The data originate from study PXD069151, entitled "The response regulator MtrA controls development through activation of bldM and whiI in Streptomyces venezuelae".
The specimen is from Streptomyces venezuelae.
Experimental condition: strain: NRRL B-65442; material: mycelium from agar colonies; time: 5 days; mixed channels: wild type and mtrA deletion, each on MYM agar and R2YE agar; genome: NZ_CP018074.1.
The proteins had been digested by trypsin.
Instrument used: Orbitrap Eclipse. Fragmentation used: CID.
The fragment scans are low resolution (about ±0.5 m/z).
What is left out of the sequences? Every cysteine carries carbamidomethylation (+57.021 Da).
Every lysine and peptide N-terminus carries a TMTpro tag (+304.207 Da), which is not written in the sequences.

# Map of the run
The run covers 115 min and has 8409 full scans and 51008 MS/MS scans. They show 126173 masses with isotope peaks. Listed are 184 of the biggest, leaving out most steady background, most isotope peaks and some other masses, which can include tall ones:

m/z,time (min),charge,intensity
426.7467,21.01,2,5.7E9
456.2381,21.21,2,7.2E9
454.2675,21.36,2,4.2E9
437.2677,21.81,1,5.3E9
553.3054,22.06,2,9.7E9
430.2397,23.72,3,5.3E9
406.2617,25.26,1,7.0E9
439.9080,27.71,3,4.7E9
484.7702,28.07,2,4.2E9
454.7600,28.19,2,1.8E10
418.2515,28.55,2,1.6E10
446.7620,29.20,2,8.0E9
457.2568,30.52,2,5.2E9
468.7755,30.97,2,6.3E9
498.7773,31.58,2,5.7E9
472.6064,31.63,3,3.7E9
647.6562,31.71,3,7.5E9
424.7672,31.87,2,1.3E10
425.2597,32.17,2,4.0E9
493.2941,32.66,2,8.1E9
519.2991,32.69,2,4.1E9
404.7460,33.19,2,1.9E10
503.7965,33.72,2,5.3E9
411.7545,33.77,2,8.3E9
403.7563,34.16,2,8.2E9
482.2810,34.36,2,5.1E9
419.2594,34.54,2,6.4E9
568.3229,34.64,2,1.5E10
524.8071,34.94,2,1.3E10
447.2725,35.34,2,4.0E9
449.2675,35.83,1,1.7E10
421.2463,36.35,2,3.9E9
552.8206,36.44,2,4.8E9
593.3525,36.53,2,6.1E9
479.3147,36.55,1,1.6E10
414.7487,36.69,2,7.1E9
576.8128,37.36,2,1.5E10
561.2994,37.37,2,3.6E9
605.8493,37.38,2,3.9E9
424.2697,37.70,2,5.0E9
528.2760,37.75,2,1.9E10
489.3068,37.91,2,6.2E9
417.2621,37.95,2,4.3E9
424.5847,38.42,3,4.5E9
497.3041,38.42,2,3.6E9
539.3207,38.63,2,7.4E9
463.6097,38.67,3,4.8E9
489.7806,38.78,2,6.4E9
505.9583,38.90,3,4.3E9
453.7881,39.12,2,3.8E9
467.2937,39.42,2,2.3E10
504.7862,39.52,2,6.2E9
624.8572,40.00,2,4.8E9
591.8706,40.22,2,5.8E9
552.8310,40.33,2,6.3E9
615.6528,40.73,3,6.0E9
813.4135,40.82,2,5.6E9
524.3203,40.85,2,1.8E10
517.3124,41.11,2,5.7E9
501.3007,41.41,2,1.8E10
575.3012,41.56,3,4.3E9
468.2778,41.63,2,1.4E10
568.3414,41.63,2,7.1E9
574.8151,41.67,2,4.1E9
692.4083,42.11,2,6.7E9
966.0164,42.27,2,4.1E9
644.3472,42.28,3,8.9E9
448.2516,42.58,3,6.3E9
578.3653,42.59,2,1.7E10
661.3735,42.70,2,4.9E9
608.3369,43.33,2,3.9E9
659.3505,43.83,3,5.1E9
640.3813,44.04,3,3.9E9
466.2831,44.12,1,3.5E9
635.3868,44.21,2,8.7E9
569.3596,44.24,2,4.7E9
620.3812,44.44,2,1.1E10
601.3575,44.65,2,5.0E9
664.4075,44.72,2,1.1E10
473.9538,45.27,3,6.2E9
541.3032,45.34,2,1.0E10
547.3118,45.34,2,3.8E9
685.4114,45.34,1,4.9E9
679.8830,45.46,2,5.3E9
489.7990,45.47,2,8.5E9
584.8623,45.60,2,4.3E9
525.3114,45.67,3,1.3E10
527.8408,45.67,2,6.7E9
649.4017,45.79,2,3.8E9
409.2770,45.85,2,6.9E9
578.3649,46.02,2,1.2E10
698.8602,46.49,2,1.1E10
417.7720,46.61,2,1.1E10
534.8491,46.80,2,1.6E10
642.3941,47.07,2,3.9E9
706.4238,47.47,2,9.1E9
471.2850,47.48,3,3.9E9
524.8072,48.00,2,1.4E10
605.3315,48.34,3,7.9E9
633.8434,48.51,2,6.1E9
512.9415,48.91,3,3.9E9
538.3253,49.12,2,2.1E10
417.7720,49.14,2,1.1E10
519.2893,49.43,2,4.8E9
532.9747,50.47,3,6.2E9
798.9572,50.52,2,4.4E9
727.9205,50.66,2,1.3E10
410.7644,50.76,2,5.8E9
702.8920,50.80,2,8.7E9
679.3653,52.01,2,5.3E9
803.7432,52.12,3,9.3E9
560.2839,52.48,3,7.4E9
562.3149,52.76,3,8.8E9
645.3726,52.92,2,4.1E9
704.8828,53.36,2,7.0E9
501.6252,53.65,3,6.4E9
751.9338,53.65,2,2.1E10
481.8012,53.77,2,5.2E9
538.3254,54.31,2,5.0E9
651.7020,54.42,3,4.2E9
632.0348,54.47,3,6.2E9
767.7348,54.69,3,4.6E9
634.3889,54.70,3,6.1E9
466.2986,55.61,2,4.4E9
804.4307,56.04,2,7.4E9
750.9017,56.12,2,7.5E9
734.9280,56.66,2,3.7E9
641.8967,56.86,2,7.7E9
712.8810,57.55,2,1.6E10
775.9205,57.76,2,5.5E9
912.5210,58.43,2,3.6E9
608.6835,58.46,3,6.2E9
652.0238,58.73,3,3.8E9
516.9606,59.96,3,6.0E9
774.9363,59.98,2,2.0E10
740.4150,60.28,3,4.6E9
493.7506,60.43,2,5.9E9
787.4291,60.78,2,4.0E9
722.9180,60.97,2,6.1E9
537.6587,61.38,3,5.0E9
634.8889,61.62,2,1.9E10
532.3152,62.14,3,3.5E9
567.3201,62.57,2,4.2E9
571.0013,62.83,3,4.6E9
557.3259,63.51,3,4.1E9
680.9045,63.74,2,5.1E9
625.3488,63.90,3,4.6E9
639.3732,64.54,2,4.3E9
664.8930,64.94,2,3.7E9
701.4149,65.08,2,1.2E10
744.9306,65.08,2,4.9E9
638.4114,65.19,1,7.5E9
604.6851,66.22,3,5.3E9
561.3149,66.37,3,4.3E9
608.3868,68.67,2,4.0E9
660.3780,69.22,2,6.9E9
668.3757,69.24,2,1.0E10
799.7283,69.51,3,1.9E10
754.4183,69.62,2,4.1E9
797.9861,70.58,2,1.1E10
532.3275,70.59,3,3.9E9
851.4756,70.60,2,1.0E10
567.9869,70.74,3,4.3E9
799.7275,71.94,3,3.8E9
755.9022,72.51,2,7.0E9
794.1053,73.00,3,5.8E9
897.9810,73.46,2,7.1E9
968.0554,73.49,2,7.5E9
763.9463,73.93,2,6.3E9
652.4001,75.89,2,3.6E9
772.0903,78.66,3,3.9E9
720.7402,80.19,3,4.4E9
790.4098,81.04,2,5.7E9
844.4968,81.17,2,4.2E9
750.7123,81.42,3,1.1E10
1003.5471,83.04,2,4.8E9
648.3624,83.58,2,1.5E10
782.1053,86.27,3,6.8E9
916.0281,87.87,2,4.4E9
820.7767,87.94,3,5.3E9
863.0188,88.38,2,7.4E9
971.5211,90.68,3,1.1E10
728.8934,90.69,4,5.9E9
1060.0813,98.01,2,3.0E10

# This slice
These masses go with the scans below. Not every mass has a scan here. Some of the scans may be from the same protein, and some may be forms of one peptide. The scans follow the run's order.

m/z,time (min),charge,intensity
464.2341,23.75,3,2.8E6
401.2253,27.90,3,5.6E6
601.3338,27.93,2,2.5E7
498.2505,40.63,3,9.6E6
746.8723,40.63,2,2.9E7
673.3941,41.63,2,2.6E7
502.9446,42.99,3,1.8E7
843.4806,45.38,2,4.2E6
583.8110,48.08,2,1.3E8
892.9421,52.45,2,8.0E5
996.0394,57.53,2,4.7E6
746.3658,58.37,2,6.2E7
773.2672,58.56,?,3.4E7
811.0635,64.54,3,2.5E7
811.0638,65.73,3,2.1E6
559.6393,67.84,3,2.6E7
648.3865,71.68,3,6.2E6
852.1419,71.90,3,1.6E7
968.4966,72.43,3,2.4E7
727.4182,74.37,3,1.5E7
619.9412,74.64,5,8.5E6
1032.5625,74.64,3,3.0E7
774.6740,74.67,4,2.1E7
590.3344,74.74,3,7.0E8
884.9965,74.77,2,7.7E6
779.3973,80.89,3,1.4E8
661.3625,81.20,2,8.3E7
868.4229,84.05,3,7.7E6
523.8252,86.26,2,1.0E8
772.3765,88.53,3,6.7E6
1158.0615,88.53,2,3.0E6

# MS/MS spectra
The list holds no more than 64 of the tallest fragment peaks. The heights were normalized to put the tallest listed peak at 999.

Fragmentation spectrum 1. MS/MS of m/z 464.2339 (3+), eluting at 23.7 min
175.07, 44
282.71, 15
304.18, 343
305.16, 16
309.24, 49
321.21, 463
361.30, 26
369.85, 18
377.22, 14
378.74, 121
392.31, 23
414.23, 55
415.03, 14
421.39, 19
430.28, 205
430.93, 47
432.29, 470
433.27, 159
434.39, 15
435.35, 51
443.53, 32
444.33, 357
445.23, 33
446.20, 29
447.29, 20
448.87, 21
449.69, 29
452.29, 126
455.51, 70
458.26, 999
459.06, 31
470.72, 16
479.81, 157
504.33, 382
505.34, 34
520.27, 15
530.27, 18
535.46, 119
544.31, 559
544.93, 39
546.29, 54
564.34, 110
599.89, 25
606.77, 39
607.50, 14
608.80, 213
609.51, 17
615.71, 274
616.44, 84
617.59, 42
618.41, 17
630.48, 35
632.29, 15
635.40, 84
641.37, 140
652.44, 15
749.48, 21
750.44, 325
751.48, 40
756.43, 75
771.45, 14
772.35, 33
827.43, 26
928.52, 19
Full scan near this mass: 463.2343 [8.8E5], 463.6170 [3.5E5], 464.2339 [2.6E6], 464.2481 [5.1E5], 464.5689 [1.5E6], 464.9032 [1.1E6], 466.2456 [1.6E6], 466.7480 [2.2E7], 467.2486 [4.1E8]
Sequence: SATADHAEER
Certainty: near certain
Could also be: nothing close
What each peak is:
* 175.07 = y1
* 304.18 = y2
* 321.21 = y5++
* 378.74 = y6++
* 392.31 = b1
* 414.23 = y7++
* 433.27 = y3
* 434.39 = y3 isotope
* 444.33 = b6++
* 458.26 = p-H2O+++
* 479.81 = b7++
* 504.33 = y4
* 505.34 = y4 isotope
* 535.46 = b8-H2O++
* 544.31 = b8++
* 546.29 = b3-H2O
* 564.34 = b3
* 599.89 = b9-H2O++
* 608.80 = b9++
* 635.40 = b4
* 641.37 = y5
* 750.44 = b5
* 751.48 = b5 isotope
* 756.43 = y6
* 827.43 = y7

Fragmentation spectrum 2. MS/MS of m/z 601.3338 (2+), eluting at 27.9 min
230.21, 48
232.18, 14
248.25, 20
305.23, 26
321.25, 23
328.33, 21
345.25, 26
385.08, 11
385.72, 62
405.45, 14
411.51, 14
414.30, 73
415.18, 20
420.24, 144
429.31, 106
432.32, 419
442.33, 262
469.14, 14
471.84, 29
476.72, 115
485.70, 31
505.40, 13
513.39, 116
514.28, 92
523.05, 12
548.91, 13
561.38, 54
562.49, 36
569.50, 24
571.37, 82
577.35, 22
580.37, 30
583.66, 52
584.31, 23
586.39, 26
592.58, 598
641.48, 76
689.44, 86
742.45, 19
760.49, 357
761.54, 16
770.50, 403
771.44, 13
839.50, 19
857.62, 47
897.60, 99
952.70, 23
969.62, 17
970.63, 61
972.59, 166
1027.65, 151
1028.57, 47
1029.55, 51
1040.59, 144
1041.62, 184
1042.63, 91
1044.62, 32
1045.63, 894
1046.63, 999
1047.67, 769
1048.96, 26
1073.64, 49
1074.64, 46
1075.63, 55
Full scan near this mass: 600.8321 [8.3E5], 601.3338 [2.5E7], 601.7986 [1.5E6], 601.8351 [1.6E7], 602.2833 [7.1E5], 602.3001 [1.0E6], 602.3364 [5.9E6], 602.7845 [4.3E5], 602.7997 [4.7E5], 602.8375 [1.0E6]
Sequence: HAQESLGR
Certainty: near certain
Could also be: nothing close
What each peak is:
* 232.18 = y2
* 328.33 = y3-NH3
* 429.31 = b5++
* 432.32 = y4
* 442.33 = b1
* 513.39 = b2
* 561.38 = y5
* 592.58 = p-H2O++
* 641.48 = b3
* 689.44 = y6
* 760.49 = y7
* 761.54 = y7 isotope
* 770.50 = b4
* 771.44 = b4 isotope
* 839.50 = b5-H2O
* 857.62 = b5
* 952.70 = b6-H2O
* 970.63 = b6
* 1027.65 = b7
* 1028.57 = b7 isotope

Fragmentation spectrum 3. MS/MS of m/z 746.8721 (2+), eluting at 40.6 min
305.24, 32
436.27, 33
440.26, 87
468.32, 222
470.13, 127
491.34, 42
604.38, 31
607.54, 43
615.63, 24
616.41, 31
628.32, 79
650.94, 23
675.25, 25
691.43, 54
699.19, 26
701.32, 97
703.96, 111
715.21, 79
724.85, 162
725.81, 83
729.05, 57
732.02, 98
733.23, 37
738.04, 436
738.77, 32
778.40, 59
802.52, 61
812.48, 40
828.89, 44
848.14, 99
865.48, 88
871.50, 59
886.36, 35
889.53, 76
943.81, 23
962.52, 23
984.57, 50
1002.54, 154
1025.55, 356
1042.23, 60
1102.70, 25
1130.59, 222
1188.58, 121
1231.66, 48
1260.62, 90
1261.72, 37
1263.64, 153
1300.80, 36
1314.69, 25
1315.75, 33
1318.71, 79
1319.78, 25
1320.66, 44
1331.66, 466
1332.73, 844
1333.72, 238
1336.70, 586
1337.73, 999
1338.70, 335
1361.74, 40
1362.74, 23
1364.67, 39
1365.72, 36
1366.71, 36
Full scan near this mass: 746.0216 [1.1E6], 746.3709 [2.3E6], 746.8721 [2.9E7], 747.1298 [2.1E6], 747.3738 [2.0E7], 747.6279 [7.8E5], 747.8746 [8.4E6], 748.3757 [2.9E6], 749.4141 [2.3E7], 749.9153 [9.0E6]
Sequence: YCSSSLQTSR
Certainty: near certain
Could also be: nothing close
What each peak is:
* 440.26 = a1
* 468.32 = b1
* 491.34 = y4
* 604.38 = y5
* 628.32 = b2
* 691.43 = y6
* 738.04 = p-H2O++
* 778.40 = y7
* 802.52 = b4
* 865.48 = y8
* 871.50 = b5-H2O
* 889.53 = b5
* 984.57 = b6-H2O
* 1002.54 = b6
* 1025.55 = y9
* 1130.59 = b7
* 1231.66 = b8
* 1300.80 = b9-H2O
* 1318.71 = b9
* 1319.78 = b9 isotope

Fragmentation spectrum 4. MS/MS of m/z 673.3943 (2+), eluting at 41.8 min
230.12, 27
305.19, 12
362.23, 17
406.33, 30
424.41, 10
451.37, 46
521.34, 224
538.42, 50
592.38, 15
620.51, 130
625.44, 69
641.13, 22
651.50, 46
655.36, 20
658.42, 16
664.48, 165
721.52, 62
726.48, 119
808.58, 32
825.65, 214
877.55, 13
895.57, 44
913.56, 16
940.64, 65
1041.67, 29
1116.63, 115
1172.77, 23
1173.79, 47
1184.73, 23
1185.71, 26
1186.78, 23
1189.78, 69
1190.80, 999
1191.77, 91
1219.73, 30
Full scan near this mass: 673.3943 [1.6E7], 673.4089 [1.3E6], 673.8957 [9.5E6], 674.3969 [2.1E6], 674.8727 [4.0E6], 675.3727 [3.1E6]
Sequence: TDVTSSK
Certainty: near certain
Could also be: nothing close
What each peak is:
* 406.33 = b1
* 451.37 = y1
* 521.34 = b2
* 538.42 = y2
* 592.38 = a3
* 620.51 = b3
* 625.44 = y3
* 664.48 = p-H2O++
* 721.52 = b4
* 726.48 = y4
* 825.65 = y5
* 877.55 = b6-H2O
* 895.57 = b6
* 940.64 = y6

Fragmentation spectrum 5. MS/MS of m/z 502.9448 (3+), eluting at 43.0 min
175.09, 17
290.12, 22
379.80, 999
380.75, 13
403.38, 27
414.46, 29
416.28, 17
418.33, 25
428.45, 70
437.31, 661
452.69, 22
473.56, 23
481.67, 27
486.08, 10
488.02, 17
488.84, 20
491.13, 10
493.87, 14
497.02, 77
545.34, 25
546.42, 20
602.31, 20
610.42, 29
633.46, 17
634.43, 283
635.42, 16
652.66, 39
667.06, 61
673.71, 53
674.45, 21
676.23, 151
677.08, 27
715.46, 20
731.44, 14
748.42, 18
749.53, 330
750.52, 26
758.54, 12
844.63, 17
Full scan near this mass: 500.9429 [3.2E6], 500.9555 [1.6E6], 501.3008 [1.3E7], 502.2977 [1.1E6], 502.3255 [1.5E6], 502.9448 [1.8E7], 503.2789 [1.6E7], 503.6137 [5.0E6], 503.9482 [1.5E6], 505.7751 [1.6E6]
Sequence: ITDDGREQLR
Certainty: near certain
Could also be: nothing close
What each peak is:
* 379.80 = y6++
* 418.33 = b1
* 437.31 = y7++
* 610.42 = b8++
* 634.43 = b3
* 635.42 = b3 isotope
* 667.06 = b9++
* 749.53 = b4
* 750.52 = b4 isotope
* 758.54 = y6

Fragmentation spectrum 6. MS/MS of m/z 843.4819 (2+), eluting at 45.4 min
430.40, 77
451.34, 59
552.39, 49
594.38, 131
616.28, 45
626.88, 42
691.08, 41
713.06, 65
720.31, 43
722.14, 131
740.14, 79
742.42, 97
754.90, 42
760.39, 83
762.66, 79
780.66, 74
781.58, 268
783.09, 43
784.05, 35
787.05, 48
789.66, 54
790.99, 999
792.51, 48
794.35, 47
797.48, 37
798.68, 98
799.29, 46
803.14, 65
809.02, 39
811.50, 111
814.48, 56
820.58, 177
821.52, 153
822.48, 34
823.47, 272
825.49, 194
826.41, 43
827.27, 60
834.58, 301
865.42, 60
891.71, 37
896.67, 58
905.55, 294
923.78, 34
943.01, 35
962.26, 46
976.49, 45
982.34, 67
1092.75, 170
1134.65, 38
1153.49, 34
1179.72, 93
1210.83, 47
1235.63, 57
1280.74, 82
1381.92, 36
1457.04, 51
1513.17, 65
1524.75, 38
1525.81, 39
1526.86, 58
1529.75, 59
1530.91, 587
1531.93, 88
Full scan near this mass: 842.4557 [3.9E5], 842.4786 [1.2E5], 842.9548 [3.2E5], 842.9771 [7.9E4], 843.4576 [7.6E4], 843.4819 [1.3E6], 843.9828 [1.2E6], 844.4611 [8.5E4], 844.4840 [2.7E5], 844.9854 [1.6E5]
Sequence: TTSPVDTQTK
Certainty: near certain
Could also be: nothing close
What each peak is:
* 451.34 = y1
* 552.39 = y2
* 594.38 = b3
* 781.58 = y4
* 834.58 = p-H2O++
* 896.67 = y5
* 905.55 = b6
* 1092.75 = y7
* 1134.65 = b8
* 1179.72 = y8
* 1235.63 = b9
* 1280.74 = y9

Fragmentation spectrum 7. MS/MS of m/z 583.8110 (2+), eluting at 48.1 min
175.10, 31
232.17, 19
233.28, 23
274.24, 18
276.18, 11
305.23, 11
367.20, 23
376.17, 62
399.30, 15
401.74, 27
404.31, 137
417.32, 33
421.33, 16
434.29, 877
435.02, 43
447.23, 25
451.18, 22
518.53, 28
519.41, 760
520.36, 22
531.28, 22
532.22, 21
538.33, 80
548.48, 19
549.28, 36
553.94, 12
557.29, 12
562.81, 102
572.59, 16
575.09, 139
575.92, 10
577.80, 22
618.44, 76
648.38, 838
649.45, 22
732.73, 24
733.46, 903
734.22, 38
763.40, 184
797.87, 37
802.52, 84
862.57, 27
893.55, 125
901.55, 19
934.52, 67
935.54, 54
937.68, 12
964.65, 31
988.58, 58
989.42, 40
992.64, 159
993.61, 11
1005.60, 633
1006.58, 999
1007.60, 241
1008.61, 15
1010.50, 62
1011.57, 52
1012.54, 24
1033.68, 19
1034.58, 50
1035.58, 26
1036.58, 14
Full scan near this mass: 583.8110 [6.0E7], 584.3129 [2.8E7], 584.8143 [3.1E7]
Sequence: VDVDCVR
Certainty: very likely
Could also be: nothing close
What each peak is:
* 175.10 = y1
* 274.24 = y2
* 404.31 = b1
* 417.32 = y3-NH3
* 434.29 = y3
* 519.41 = b2
* 520.36 = b2 isotope
* 531.28 = y4-H2O
* 549.28 = y4
* 575.09 = p-H2O++
* 618.44 = b3
* 648.38 = y5
* 649.45 = y5 isotope
* 733.46 = b4
* 763.40 = y6
* 893.55 = b5
* 964.65 = a6
* 992.64 = b6
* 993.61 = b6 isotope

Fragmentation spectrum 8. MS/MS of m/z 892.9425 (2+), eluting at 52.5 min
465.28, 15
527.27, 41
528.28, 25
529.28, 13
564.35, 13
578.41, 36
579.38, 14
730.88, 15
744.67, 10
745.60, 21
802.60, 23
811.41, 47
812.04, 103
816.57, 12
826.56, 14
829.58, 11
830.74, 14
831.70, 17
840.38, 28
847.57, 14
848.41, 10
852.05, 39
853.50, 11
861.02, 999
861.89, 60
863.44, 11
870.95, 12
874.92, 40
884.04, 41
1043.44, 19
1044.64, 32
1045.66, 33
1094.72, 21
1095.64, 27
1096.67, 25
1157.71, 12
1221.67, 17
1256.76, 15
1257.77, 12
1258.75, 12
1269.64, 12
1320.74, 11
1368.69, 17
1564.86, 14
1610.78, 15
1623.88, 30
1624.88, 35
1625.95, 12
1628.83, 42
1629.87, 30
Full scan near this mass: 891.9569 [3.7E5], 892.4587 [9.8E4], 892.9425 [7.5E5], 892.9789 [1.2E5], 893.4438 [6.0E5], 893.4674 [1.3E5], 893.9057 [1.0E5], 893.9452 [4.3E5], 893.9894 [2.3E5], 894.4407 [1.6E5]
Sequence: CVGGGQGM[Oxidation]AMVIER
Certainty: toss-up
Could also be: CVGGGQGMAM[Oxidation]VIER (long shot)
What each peak is (best match):
* 884.04 = p-H2O++

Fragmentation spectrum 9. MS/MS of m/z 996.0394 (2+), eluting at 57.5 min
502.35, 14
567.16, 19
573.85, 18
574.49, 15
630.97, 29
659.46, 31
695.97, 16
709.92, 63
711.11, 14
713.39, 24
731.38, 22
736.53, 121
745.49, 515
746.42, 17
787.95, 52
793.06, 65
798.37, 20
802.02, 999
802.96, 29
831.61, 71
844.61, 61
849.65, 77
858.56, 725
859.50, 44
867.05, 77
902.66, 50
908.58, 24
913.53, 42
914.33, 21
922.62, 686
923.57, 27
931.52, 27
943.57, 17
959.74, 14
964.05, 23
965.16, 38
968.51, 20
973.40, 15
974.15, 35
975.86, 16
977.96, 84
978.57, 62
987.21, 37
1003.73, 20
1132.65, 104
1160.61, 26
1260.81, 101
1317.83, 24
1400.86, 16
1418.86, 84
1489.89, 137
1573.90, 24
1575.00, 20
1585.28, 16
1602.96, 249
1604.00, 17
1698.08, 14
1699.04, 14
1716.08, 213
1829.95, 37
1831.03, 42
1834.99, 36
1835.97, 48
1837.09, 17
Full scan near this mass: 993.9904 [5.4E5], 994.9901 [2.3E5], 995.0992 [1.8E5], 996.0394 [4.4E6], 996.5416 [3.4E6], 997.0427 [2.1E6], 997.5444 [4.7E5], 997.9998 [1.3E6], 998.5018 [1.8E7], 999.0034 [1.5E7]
Sequence: LRQEATEQGTAIIQE
Certainty: near certain
Could also be: nothing close
What each peak is:
* 502.35 = y4
* 574.49 = b2
* 630.97 = b8++
* 659.46 = b9++
* 713.39 = y7-H2O
* 731.38 = y7
* 736.53 = b11-H2O++
* 745.49 = b11++
* 802.02 = b12++
* 831.61 = b4
* 858.56 = b13++
* 902.66 = b5
* 922.62 = b14++
* 987.21 = p-H2O++
* 1003.73 = b6
* 1132.65 = b7
* 1160.61 = y11
* 1260.81 = b8
* 1317.83 = b9
* 1400.86 = b10-H2O
* 1418.86 = b10
* 1489.89 = b11
* 1573.90 = y14
* 1602.96 = b12
* 1604.00 = b12 isotope
* 1698.08 = b13-H2O
* 1716.08 = b13

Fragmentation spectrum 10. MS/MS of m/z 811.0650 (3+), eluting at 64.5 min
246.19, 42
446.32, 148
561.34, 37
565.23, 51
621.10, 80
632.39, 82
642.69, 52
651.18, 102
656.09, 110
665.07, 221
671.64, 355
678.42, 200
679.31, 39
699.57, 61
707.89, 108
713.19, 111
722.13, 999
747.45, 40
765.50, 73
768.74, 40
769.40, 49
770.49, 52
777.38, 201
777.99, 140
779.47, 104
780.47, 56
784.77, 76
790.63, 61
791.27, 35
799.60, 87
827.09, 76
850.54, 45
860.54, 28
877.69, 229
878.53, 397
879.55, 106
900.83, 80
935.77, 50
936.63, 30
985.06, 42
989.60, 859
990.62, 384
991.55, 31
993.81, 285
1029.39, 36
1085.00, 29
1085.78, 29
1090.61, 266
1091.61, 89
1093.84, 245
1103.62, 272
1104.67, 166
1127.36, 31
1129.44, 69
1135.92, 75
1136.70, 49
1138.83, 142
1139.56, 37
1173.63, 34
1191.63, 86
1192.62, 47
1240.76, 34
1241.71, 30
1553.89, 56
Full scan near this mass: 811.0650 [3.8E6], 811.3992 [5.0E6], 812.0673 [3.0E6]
Sequence: GNSDSLPDTHNPLFADAEAR
Certainty: near certain
Could also be: nothing close
What each peak is:
* 246.19 = y2
* 446.32 = y4
* 561.34 = y5
* 621.10 = y11++
* 632.39 = y6
* 656.09 = b10-H2O++
* 665.07 = b10++
* 671.64 = y12++
* 678.42 = b4
* 679.31 = b4 isotope
* 713.19 = b11-H2O++
* 722.13 = b11++
* 747.45 = b5-H2O
* 765.50 = b5
* 770.49 = b12++
* 777.38 = y14++
* 779.47 = y7
* 780.47 = y7 isotope
* 827.09 = b13++
* 850.54 = a6
* 860.54 = b6-H2O
* 877.69 = y16++
* 878.53 = b6
* 879.55 = b6 isotope
* 989.60 = y9
* 990.62 = y9 isotope
* 993.81 = b16++
* 1090.61 = b8
* 1091.61 = b8 isotope
* 1093.84 = b18++
* 1103.62 = y10
* 1104.67 = y10 isotope
* 1173.63 = b9-H2O
* 1191.63 = b9
* 1192.62 = b9 isotope
* 1240.76 = y11
* 1241.71 = y11 isotope
* 1553.89 = y14

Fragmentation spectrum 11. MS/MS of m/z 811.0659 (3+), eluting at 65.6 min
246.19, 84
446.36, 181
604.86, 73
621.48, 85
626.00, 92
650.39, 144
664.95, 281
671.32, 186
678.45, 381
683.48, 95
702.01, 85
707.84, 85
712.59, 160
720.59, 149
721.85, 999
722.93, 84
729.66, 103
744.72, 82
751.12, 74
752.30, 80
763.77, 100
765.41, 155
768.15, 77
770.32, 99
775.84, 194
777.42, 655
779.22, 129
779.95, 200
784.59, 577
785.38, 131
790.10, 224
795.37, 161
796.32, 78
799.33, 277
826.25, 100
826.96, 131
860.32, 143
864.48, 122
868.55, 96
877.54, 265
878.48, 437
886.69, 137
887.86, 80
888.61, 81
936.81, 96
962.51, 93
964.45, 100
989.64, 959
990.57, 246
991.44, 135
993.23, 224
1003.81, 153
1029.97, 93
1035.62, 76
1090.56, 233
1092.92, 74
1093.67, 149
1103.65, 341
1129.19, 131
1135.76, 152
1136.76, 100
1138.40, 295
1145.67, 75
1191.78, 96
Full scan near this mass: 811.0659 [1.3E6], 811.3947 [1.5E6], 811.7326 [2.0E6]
The same precursor as scan 10. The peaks in common include scan 10's b18++, y2, y4, y9, y10, y12++, y14++ and y16++.
Sequence: GNSDSLPDTHNPLFADAEAR
Certainty: near certain
Could also be: nothing close
What each peak is:
* 246.19 = y2
* 446.36 = y4
* 650.39 = a4
* 664.95 = b10++
* 671.32 = y12++
* 678.45 = b4
* 721.85 = b11++
* 765.41 = b5
* 777.42 = y14++
* 826.96 = b13++
* 877.54 = y16++
* 878.48 = b6
* 989.64 = y9
* 990.57 = y9 isotope
* 1035.62 = y19++
* 1090.56 = b8
* 1093.67 = b18++
* 1103.65 = y10
* 1129.19 = b19++
* 1191.78 = b9

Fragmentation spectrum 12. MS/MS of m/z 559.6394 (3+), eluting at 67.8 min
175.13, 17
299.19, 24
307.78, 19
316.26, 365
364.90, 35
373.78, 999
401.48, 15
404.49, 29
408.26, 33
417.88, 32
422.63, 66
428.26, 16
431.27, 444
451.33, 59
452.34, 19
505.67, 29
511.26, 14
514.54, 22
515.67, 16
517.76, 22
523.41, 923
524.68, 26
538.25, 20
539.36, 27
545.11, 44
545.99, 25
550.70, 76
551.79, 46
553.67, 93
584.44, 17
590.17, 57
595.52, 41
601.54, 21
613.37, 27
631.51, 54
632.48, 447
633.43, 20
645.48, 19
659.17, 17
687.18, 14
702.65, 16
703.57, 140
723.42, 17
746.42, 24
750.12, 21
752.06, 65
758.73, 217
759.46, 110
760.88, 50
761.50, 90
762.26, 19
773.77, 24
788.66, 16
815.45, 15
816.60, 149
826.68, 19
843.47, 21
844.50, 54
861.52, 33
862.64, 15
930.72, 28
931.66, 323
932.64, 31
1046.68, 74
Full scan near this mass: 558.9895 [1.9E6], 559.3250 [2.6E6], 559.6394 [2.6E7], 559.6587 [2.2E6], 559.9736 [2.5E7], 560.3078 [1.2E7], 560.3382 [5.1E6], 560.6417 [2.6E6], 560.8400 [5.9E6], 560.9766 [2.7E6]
Sequence: VLDAIDDWNRR
Certainty: near certain
Could also be: nothing close
What each peak is:
* 316.26 = y4++
* 373.78 = y5++
* 404.49 = b1
* 431.27 = y6++
* 523.41 = y8++
* 553.67 = p-H2O+++
* 631.51 = y4
* 632.48 = b3
* 633.43 = b3 isotope
* 703.57 = b4
* 746.42 = y5
* 752.06 = b10++
* 816.60 = b5
* 843.47 = y6-H2O
* 844.50 = y6-NH3
* 861.52 = y6
* 862.64 = y6 isotope
* 931.66 = b6
* 932.64 = b6 isotope
* 1046.68 = b7

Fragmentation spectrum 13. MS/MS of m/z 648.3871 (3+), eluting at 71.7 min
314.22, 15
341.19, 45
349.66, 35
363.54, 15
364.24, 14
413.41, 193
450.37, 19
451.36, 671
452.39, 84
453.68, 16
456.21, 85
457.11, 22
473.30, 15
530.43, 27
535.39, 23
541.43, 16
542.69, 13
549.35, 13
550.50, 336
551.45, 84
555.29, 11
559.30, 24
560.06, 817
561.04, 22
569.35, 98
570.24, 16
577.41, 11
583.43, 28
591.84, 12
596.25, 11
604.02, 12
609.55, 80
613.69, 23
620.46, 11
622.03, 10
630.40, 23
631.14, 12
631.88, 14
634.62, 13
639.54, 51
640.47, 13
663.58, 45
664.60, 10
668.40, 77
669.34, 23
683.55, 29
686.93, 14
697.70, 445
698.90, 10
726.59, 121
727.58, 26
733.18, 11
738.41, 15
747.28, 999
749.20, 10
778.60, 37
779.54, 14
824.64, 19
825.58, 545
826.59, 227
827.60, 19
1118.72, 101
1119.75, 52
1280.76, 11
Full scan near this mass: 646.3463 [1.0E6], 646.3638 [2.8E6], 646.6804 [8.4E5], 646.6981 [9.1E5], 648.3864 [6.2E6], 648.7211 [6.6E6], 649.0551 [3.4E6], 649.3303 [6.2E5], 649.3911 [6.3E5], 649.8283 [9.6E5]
Sequence: PAGPVVPDQDLVK
Certainty: near certain
Could also be: nothing close
What each peak is:
* 413.41 = b6++
* 451.36 = y1
* 452.39 = y1 isotope
* 530.43 = b3
* 550.50 = y2
* 551.45 = y2 isotope
* 560.06 = y7++
* 583.43 = b9++
* 609.55 = y8++ or b4-H2O
* 663.58 = y3
* 664.60 = y3 isotope
* 697.70 = b11++
* 726.59 = b5
* 727.58 = b5 isotope
* 747.28 = b12++
* 778.60 = y4
* 779.54 = y4 isotope
* 825.58 = b6
* 826.59 = b6 isotope
* 1118.72 = y7
* 1119.75 = y7 isotope
* 1280.76 = b10

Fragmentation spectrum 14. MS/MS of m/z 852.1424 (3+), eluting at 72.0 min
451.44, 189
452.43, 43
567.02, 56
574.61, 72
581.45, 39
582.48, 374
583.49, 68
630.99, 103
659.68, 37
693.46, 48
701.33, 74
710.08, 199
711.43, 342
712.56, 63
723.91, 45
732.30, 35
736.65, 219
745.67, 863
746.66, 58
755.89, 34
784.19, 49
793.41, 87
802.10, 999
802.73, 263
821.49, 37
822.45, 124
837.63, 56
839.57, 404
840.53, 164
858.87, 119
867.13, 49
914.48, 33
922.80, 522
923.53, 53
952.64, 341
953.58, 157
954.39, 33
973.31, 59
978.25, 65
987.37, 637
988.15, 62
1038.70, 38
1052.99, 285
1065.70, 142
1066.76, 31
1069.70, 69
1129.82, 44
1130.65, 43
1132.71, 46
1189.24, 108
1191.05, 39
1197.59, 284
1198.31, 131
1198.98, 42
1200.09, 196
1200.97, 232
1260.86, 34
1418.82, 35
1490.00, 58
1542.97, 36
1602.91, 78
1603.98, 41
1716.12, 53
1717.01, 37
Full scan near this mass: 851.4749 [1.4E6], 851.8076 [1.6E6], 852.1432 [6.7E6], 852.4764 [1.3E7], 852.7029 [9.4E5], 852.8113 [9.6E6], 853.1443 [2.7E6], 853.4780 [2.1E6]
Against scan 9, the neutral mass is about 563.34 Da heavier. The peaks in common include that scan's b10, b11, b11++, b12, b12++, b13, b13++ and b14++. Moved by the same mass: that scan's y4 to 1065.70 (y6 here).
Sequence: LRQEATEQGTAIIQEMK
Certainty: near certain
Could also be: nothing close
What each peak is:
* 451.44 = y1
* 452.43 = y1 isotope
* 567.02 = b7++
* 574.61 = b2
* 582.48 = y2
* 583.49 = y2 isotope
* 630.99 = b8++
* 659.68 = b9++
* 693.46 = y3-H2O
* 710.08 = b10++
* 711.43 = y3
* 712.56 = y3 isotope
* 736.65 = b11-H2O++
* 745.67 = b11++
* 793.41 = b12-H2O++ or b12-NH3++
* 802.10 = b12++
* 821.49 = y4-H2O
* 822.45 = y4-NH3
* 839.57 = y4
* 840.53 = y4 isotope
* 858.87 = b13++
* 922.80 = b14++
* 952.64 = y5
* 953.58 = y5 isotope
* 978.25 = b15-H2O++
* 987.37 = b15++
* 1052.99 = b16++
* 1065.70 = y6
* 1066.76 = y6 isotope
* 1132.71 = b7
* 1260.86 = b8
* 1418.82 = b10
* 1490.00 = b11
* 1602.91 = b12
* 1603.98 = b12 isotope
* 1716.12 = b13
* 1717.01 = b13 isotope

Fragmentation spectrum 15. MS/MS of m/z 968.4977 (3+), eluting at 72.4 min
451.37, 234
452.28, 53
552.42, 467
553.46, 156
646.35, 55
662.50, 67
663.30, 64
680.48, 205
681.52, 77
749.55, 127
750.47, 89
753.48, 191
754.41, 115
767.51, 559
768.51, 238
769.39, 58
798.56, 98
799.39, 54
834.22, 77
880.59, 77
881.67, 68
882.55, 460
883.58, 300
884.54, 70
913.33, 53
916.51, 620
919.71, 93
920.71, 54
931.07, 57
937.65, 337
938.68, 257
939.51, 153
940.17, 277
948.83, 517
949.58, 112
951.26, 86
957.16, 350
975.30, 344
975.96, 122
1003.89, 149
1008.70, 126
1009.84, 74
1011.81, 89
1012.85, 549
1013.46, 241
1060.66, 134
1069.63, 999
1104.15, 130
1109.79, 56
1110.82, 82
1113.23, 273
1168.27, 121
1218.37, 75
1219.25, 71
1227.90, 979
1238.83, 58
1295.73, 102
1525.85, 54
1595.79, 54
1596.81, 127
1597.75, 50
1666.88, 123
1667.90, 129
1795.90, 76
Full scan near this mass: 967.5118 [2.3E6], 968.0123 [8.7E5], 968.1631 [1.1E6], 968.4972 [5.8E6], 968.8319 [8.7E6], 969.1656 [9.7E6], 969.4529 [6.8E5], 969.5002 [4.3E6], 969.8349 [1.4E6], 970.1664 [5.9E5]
Sequence: DGYIEPSDIN[Deamidated]DAAQTAGLSQTK
Certainty: likely
Could also be: nothing close
What each peak is:
* 451.37 = y1
* 452.28 = y1 isotope
* 552.42 = y2
* 553.46 = y2 isotope
* 662.50 = y3-H2O
* 680.48 = y3
* 749.55 = y4-H2O
* 753.48 = b4
* 754.41 = b4 isotope
* 767.51 = y4
* 768.51 = y4 isotope
* 798.56 = b12++
* 834.22 = b13++
* 880.59 = y5
* 882.55 = b5
* 883.58 = b5 isotope
* 919.71 = y15++
* 937.65 = y6
* 938.68 = y6 isotope
* 948.83 = b15++
* 975.30 = b16-H2O++
* 1008.70 = y7
* 1009.84 = y7 isotope
* 1011.81 = y17++
* 1012.85 = b17++
* 1109.79 = y8
* 1218.37 = b21-H2O++
* 1595.79 = b12
* 1666.88 = b13
* 1667.90 = b13 isotope

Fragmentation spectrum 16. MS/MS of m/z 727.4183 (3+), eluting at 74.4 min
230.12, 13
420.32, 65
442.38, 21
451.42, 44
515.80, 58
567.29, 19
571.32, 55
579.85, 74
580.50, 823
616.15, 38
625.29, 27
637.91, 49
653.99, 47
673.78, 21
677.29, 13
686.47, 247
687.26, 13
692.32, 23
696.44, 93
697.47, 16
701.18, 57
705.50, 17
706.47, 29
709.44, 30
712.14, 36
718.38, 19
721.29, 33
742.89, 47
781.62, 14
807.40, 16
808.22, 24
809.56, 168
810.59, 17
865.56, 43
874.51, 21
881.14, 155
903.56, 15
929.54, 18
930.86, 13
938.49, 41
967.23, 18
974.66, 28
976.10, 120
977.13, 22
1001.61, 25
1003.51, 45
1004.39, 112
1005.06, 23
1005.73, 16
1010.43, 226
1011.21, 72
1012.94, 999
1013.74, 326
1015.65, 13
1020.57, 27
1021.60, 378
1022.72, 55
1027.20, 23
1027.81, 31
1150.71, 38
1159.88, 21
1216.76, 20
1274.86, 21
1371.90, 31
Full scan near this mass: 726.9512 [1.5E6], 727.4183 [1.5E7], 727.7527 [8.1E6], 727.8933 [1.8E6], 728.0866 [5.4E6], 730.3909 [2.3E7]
Sequence: DFELPDEFKK
Certainty: near certain
Could also be: nothing close
What each peak is:
* 420.32 = b1
* 442.38 = y2++
* 451.42 = y1
* 580.50 = y4++
* 637.91 = y5++
* 686.47 = y6++
* 696.44 = b3
* 697.47 = b3 isotope
* 809.56 = b4
* 810.59 = b4 isotope
* 865.56 = b9++
* 881.14 = y9++
* 1021.60 = b6
* 1022.72 = b6 isotope
* 1150.71 = b7
* 1159.88 = y4
* 1274.86 = y5
* 1371.90 = y6

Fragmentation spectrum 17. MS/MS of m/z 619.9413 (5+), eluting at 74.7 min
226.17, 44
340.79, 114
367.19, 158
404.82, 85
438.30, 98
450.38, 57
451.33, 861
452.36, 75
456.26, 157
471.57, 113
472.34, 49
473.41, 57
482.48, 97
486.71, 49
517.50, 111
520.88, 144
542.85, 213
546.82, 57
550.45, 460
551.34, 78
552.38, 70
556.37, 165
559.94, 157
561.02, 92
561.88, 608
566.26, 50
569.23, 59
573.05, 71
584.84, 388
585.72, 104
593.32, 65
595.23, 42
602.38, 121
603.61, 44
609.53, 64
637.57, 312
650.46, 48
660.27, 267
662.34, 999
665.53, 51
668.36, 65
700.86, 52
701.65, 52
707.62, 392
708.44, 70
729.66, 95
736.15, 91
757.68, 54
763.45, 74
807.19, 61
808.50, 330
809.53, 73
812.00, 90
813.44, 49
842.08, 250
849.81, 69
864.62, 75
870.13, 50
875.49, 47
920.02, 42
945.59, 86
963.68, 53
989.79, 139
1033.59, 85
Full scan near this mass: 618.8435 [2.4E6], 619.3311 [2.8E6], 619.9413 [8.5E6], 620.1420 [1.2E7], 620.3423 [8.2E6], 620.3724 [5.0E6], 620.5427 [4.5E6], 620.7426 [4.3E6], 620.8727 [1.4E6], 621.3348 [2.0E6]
Against scan 13, the neutral mass is about 1152.53 Da heavier. Shared peaks include that scan's y1, y2 and y7++. Moved by the same mass, divided by the ion's charge: that scan's b6++ to 989.79 (b18++ here).
Sequence: NFGGQPQPQAAGPAGPVVPDQDLVK
Certainty: very likely
Could also be: nothing close
What each peak is:
* 340.79 = b4++
* 404.82 = b5++
* 451.33 = y1
* 452.36 = y1 isotope
* 517.50 = b7++
* 550.45 = y2
* 551.34 = y2 isotope
* 559.94 = y7++
* 566.26 = b2
* 609.53 = y8++
* 662.34 = b4-H2O
* 707.62 = y10++
* 729.66 = b12++
* 736.15 = y11++
* 808.50 = b5
* 809.53 = b5 isotope
* 813.44 = b14++
* 842.08 = b15++
* 989.79 = b18++
* 1033.59 = b7

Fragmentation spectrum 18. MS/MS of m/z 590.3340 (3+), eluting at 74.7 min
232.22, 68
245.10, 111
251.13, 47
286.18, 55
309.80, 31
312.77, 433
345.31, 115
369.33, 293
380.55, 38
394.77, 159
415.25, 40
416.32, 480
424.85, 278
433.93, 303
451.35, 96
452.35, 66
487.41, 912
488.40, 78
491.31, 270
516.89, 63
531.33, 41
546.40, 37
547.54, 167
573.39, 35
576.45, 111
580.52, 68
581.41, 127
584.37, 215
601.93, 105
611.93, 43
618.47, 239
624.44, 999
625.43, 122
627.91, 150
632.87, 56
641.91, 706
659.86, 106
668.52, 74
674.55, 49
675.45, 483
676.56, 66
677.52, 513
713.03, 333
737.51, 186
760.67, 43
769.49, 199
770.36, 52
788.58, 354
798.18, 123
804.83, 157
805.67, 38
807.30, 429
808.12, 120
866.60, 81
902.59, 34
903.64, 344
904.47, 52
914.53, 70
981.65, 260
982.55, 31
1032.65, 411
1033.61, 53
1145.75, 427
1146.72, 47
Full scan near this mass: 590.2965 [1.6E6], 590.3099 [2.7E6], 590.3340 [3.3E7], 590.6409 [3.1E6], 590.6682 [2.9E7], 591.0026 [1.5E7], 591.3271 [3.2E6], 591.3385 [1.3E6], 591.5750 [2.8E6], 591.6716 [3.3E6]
Sequence: ELAGIDELHAALGR
Certainty: near certain
Could also be: nothing close
What each peak is:
* 232.22 = y2
* 312.77 = y6++
* 345.31 = y3
* 369.33 = y7++
* 416.32 = y4
* 424.85 = y8-H2O++
* 433.93 = y8++
* 487.41 = y5
* 488.40 = y5 isotope
* 491.31 = y9++
* 516.89 = b7++
* 547.54 = b2
* 573.39 = b8++
* 576.45 = y11++
* 584.37 = p-H2O+++
* 611.93 = y12++
* 618.47 = b3
* 624.44 = y6
* 625.43 = y6 isotope
* 641.91 = b9++
* 675.45 = b4
* 676.56 = b4 isotope
* 677.52 = b10++
* 713.03 = b11++
* 737.51 = y7
* 769.49 = b12++
* 788.58 = b5
* 798.18 = b13++
* 866.60 = y8
* 903.64 = b6
* 904.47 = b6 isotope
* 981.65 = y9
* 982.55 = y9 isotope
* 1032.65 = b7
* 1033.61 = b7 isotope
* 1145.75 = b8
* 1146.72 = b8 isotope

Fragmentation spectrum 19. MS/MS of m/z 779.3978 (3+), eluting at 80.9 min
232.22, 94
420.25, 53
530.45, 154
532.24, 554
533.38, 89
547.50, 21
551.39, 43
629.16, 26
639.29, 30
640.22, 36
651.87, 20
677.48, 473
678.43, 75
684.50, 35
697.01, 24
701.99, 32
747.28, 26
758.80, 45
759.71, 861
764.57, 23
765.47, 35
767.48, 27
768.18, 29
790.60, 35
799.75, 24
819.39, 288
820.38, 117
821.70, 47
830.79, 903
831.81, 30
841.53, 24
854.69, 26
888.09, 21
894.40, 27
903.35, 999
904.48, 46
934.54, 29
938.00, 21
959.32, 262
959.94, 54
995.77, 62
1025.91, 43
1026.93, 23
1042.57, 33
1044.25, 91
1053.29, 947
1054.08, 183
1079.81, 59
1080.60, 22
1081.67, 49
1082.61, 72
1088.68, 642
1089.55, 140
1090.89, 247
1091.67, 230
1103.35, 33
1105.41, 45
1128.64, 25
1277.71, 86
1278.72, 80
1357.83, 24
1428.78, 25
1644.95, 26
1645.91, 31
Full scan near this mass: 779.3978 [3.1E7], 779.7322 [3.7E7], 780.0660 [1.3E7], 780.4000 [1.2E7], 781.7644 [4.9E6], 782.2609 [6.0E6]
Sequence: DAADILRPVFDATDGQDGR
Certainty: near certain
Could also be: nothing close
What each peak is:
* 232.22 = y2
* 420.25 = b1
* 530.45 = b7++
* 532.24 = y5
* 533.38 = y5 isotope
* 639.29 = y12++
* 677.48 = b4
* 678.43 = b4 isotope
* 701.99 = b10++
* 759.71 = b11++
* 790.60 = b5
* 819.39 = y8
* 820.38 = y8 isotope
* 830.79 = y15++
* 888.09 = y16++
* 903.35 = b14++
* 934.54 = y9
* 959.32 = y18++
* 995.77 = b16++
* 1042.57 = b7-NH3
* 1044.25 = b17-H2O++
* 1053.29 = b17++
* 1277.71 = y12
* 1278.72 = y12 isotope

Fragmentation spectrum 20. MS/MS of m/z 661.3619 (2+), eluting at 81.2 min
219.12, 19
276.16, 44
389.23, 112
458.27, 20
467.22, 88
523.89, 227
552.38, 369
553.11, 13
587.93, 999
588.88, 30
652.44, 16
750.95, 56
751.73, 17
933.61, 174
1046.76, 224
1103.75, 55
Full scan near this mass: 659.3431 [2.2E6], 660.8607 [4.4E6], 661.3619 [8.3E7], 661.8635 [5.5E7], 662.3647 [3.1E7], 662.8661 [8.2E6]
Sequence: EGIESIIGAE
Certainty: very likely
Could also be: nothing close
What each peak is:
* 219.12 = y2
* 276.16 = y3
* 389.23 = y4
* 933.61 = b6
* 1046.76 = b7
* 1103.75 = b8

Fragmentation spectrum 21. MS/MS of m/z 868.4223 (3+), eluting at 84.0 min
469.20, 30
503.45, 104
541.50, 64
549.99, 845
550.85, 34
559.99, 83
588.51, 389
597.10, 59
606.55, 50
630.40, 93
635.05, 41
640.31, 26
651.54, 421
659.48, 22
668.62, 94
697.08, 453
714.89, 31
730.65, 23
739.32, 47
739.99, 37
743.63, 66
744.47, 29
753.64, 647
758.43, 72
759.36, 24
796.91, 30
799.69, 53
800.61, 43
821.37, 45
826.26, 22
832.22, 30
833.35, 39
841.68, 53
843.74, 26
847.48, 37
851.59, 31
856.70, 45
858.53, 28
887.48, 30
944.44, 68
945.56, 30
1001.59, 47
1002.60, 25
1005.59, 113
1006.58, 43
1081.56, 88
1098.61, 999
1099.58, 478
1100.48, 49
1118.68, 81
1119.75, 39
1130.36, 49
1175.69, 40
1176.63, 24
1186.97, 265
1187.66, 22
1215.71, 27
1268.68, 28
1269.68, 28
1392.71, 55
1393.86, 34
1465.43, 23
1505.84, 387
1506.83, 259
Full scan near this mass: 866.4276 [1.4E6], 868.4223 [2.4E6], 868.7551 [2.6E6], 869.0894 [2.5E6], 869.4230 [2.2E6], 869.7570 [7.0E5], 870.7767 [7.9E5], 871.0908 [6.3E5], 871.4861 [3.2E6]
Sequence: DID[Dehydrated]DLM[Oxidation]LGCGLPGGEQGNNLGR
Certainty: long shot
Could also be: D[Dehydrated]IDDLM[Oxidation]LGCGLPGGEQGNNLGR (long shot); DIDD[Dehydrated]LM[Oxidation]LGCGLPGGEQGNNLGR (long shot)
What each peak is (best match):
* 503.45 = b6++
* 549.99 = y11++
* 559.99 = b7++
* 588.51 = b8++
* 606.55 = y12++
* 630.40 = y6 or b3
* 635.05 = y13++
* 668.62 = b9++
* 697.08 = b10++
* 714.89 = y14++
* 743.63 = y15++
* 753.64 = b11++
* 758.43 = y7
* 759.36 = y7 isotope
* 858.53 = b5
* 887.48 = y8
* 944.44 = y9
* 945.56 = y9 isotope
* 1001.59 = y10
* 1002.60 = y10 isotope
* 1005.59 = b6
* 1006.58 = b6 isotope
* 1081.56 = y11-NH3
* 1098.61 = y11
* 1099.58 = y11 isotope
* 1118.68 = b7
* 1119.75 = b7 isotope
* 1175.69 = b8
* 1176.63 = b8 isotope
* 1186.97 = b20++
* 1268.68 = y13
* 1269.68 = y13 isotope
* 1392.71 = b10
* 1393.86 = b10 isotope
* 1505.84 = b11
* 1506.83 = b11 isotope

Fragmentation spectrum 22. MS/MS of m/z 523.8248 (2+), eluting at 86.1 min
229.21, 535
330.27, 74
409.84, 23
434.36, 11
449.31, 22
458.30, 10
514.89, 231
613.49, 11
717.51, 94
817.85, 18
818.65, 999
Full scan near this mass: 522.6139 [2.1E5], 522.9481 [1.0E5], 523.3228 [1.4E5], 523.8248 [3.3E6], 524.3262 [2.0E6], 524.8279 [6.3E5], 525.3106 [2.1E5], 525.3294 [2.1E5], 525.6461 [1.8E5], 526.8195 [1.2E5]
Sequence: ELGLTPL
Certainty: very likely
Could also be: nothing close
What each peak is:
* 229.21 = y2
* 330.27 = y3
* 409.84 = b5++
* 434.36 = b1
* 514.89 = p-H2O++
* 613.49 = y6
* 717.51 = b4
* 818.65 = b5

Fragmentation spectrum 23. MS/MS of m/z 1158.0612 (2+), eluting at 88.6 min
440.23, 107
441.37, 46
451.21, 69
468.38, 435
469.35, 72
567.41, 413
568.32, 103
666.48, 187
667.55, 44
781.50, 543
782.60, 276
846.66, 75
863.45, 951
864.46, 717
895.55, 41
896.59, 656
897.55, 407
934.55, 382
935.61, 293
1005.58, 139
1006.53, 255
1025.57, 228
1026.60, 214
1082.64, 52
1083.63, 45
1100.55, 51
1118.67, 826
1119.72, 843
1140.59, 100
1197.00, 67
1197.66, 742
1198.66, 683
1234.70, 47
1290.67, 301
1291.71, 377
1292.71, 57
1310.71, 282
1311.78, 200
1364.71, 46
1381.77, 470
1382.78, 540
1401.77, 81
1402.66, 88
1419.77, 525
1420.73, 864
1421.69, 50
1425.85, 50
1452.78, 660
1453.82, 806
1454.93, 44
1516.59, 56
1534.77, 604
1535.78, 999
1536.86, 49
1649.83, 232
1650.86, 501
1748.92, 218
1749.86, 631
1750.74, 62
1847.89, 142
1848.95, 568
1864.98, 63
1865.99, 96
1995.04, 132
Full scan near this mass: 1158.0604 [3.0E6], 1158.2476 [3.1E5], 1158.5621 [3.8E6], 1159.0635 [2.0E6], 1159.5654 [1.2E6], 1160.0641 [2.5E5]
Sequence: YVVDDEGDLAAPWEEFR
Certainty: near certain
Could also be: nothing close
What each peak is:
* 440.23 = a1
* 451.21 = y3
* 468.38 = b1
* 469.35 = b1 isotope
* 567.41 = b2
* 568.32 = b2 isotope
* 666.48 = b3
* 667.55 = b3 isotope
* 781.50 = b4
* 782.60 = b4 isotope
* 863.45 = y6
* 896.59 = b5
* 897.55 = b5 isotope
* 934.55 = y7
* 935.61 = y7 isotope
* 1005.58 = y8
* 1025.57 = b6
* 1082.64 = b7
* 1083.63 = b7 isotope
* 1100.55 = y9-H2O
* 1118.67 = y9
* 1197.66 = b8
* 1198.66 = b8 isotope
* 1290.67 = y11
* 1310.71 = b9
* 1311.78 = b9 isotope
* 1364.71 = b10-NH3
* 1381.77 = b10
* 1401.77 = y12-H2O
* 1402.66 = y12-NH3
* 1419.77 = y12
* 1452.78 = b11
* 1534.77 = y13
* 1649.83 = y14
* 1748.92 = y15
* 1847.89 = y16
* 1864.98 = b14

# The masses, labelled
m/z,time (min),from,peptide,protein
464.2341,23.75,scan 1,SATADHAEER,DUF3052 domain-containing protein (A0A5P2AY12)
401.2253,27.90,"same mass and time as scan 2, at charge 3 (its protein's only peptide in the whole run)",HAQESLGR,CmlG (Q9F849) (rests on one peptide)
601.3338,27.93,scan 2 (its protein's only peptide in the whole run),HAQESLGR,CmlG (Q9F849) (rests on one peptide)
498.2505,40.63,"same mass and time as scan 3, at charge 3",YCSSSLQTSR,Putative acetyl-CoA acetyltransferase (Q9EYM8)
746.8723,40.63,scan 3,YCSSSLQTSR,Putative acetyl-CoA acetyltransferase (Q9EYM8)
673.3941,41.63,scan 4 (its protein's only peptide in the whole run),TDVTSSK,GNAT family N-acetyltransferase (A0A5P2AZ67) (rests on one peptide)
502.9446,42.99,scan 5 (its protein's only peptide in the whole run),ITDDGREQLR,Metal-sulfur cluster assembly factor (A0A5P2DLE6) (rests on one peptide)
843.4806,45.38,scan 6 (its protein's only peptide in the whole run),TTSPVDTQTK,MFS transporter (A0A5P2AT41) (rests on one peptide)
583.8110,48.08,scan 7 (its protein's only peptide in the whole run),VDVDCVR,Betaine-aldehyde dehydrogenase (A0A5P2B0Y0) (rests on one peptide)
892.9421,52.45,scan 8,CVGGGQGM[Oxidation]AMVIER (uncertain),"Putative acetyl-CoA acetyltransferase (Q9EYM8), if the peptide is right"
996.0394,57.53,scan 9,LRQEATEQGTAIIQE,atpF
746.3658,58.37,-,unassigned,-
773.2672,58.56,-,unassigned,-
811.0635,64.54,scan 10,GNSDSLPDTHNPLFADAEAR,Putative acetyl-CoA acetyltransferase (Q9EYM8)
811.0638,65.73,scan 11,GNSDSLPDTHNPLFADAEAR,Putative acetyl-CoA acetyltransferase (Q9EYM8)
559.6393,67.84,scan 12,VLDAIDDWNRR,YbjN domain-containing protein (A0A5P2AUP7)
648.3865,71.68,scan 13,PAGPVVPDQDLVK,YbjN domain-containing protein (A0A5P2AUP7)
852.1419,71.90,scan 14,LRQEATEQGTAIIQEMK,atpF
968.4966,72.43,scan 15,DGYIEPSDIN[Deamidated]DAAQTAGLSQTK (uncertain),"DUF3052 domain-containing protein (A0A5P2AY12), if the peptide is right"
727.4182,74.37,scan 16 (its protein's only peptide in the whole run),DFELPDEFKK,ffh (rests on one peptide)
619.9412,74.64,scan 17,NFGGQPQPQAAGPAGPVVPDQDLVK,YbjN domain-containing protein (A0A5P2AUP7)
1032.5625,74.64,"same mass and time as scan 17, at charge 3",NFGGQPQPQAAGPAGPVVPDQDLVK,YbjN domain-containing protein (A0A5P2AUP7)
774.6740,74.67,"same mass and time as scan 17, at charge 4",NFGGQPQPQAAGPAGPVVPDQDLVK,YbjN domain-containing protein (A0A5P2AUP7)
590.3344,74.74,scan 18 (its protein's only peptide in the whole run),ELAGIDELHAALGR,Acyl-CoA dehydrogenase (A0A5P2B1T2) (rests on one peptide)
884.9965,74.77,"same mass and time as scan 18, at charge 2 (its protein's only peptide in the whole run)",ELAGIDELHAALGR,Acyl-CoA dehydrogenase (A0A5P2B1T2) (rests on one peptide)
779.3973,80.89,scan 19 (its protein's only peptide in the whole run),DAADILRPVFDATDGQDGR,tal (rests on one peptide)
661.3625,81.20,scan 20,EGIESIIGAE,DUF3052 domain-containing protein (A0A5P2AY12)
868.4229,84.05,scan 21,DID[Dehydrated]DLM[Oxidation]LGCGLPGGEQGNNLGR (site uncertain),Putative acetyl-CoA acetyltransferase (Q9EYM8)
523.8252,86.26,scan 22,ELGLTPL,Putative acetyl-CoA acetyltransferase (Q9EYM8)
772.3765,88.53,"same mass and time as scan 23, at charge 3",YVVDDEGDLAAPWEEFR,YbjN domain-containing protein (A0A5P2AUP7)
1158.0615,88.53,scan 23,YVVDDEGDLAAPWEEFR,YbjN domain-containing protein (A0A5P2AUP7)

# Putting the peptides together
- Scans 1 and 20: 2 peptides of DUF3052 domain-containing protein (DEJ46_27800, A0A5P2AY12). These scans cover residues 2-11 and 41-50 of its 140 residues. Scan 15 may belong here too.
- Scans 3, 10, 11, 21 and 22: 4 peptides of Putative acetyl-CoA acetyltransferase (Q9EYM8). These scans cover residues 49-70, 89-98, 126-145 and 279-285 of its 406 residues. Scan 8 may belong here too.
- Scans 9 and 14: 2 peptides of ATP synthase subunit b (atpF, A0A5P2ANC5). These scans cover residues 91-107 of its 181 residues.
- Scans 12, 13, 17 and 23: 4 peptides of YbjN domain-containing protein (DEJ46_20940, A0A5P2AUP7). These scans cover residues 24-48, 58-74 and 106-116 of its 191 residues.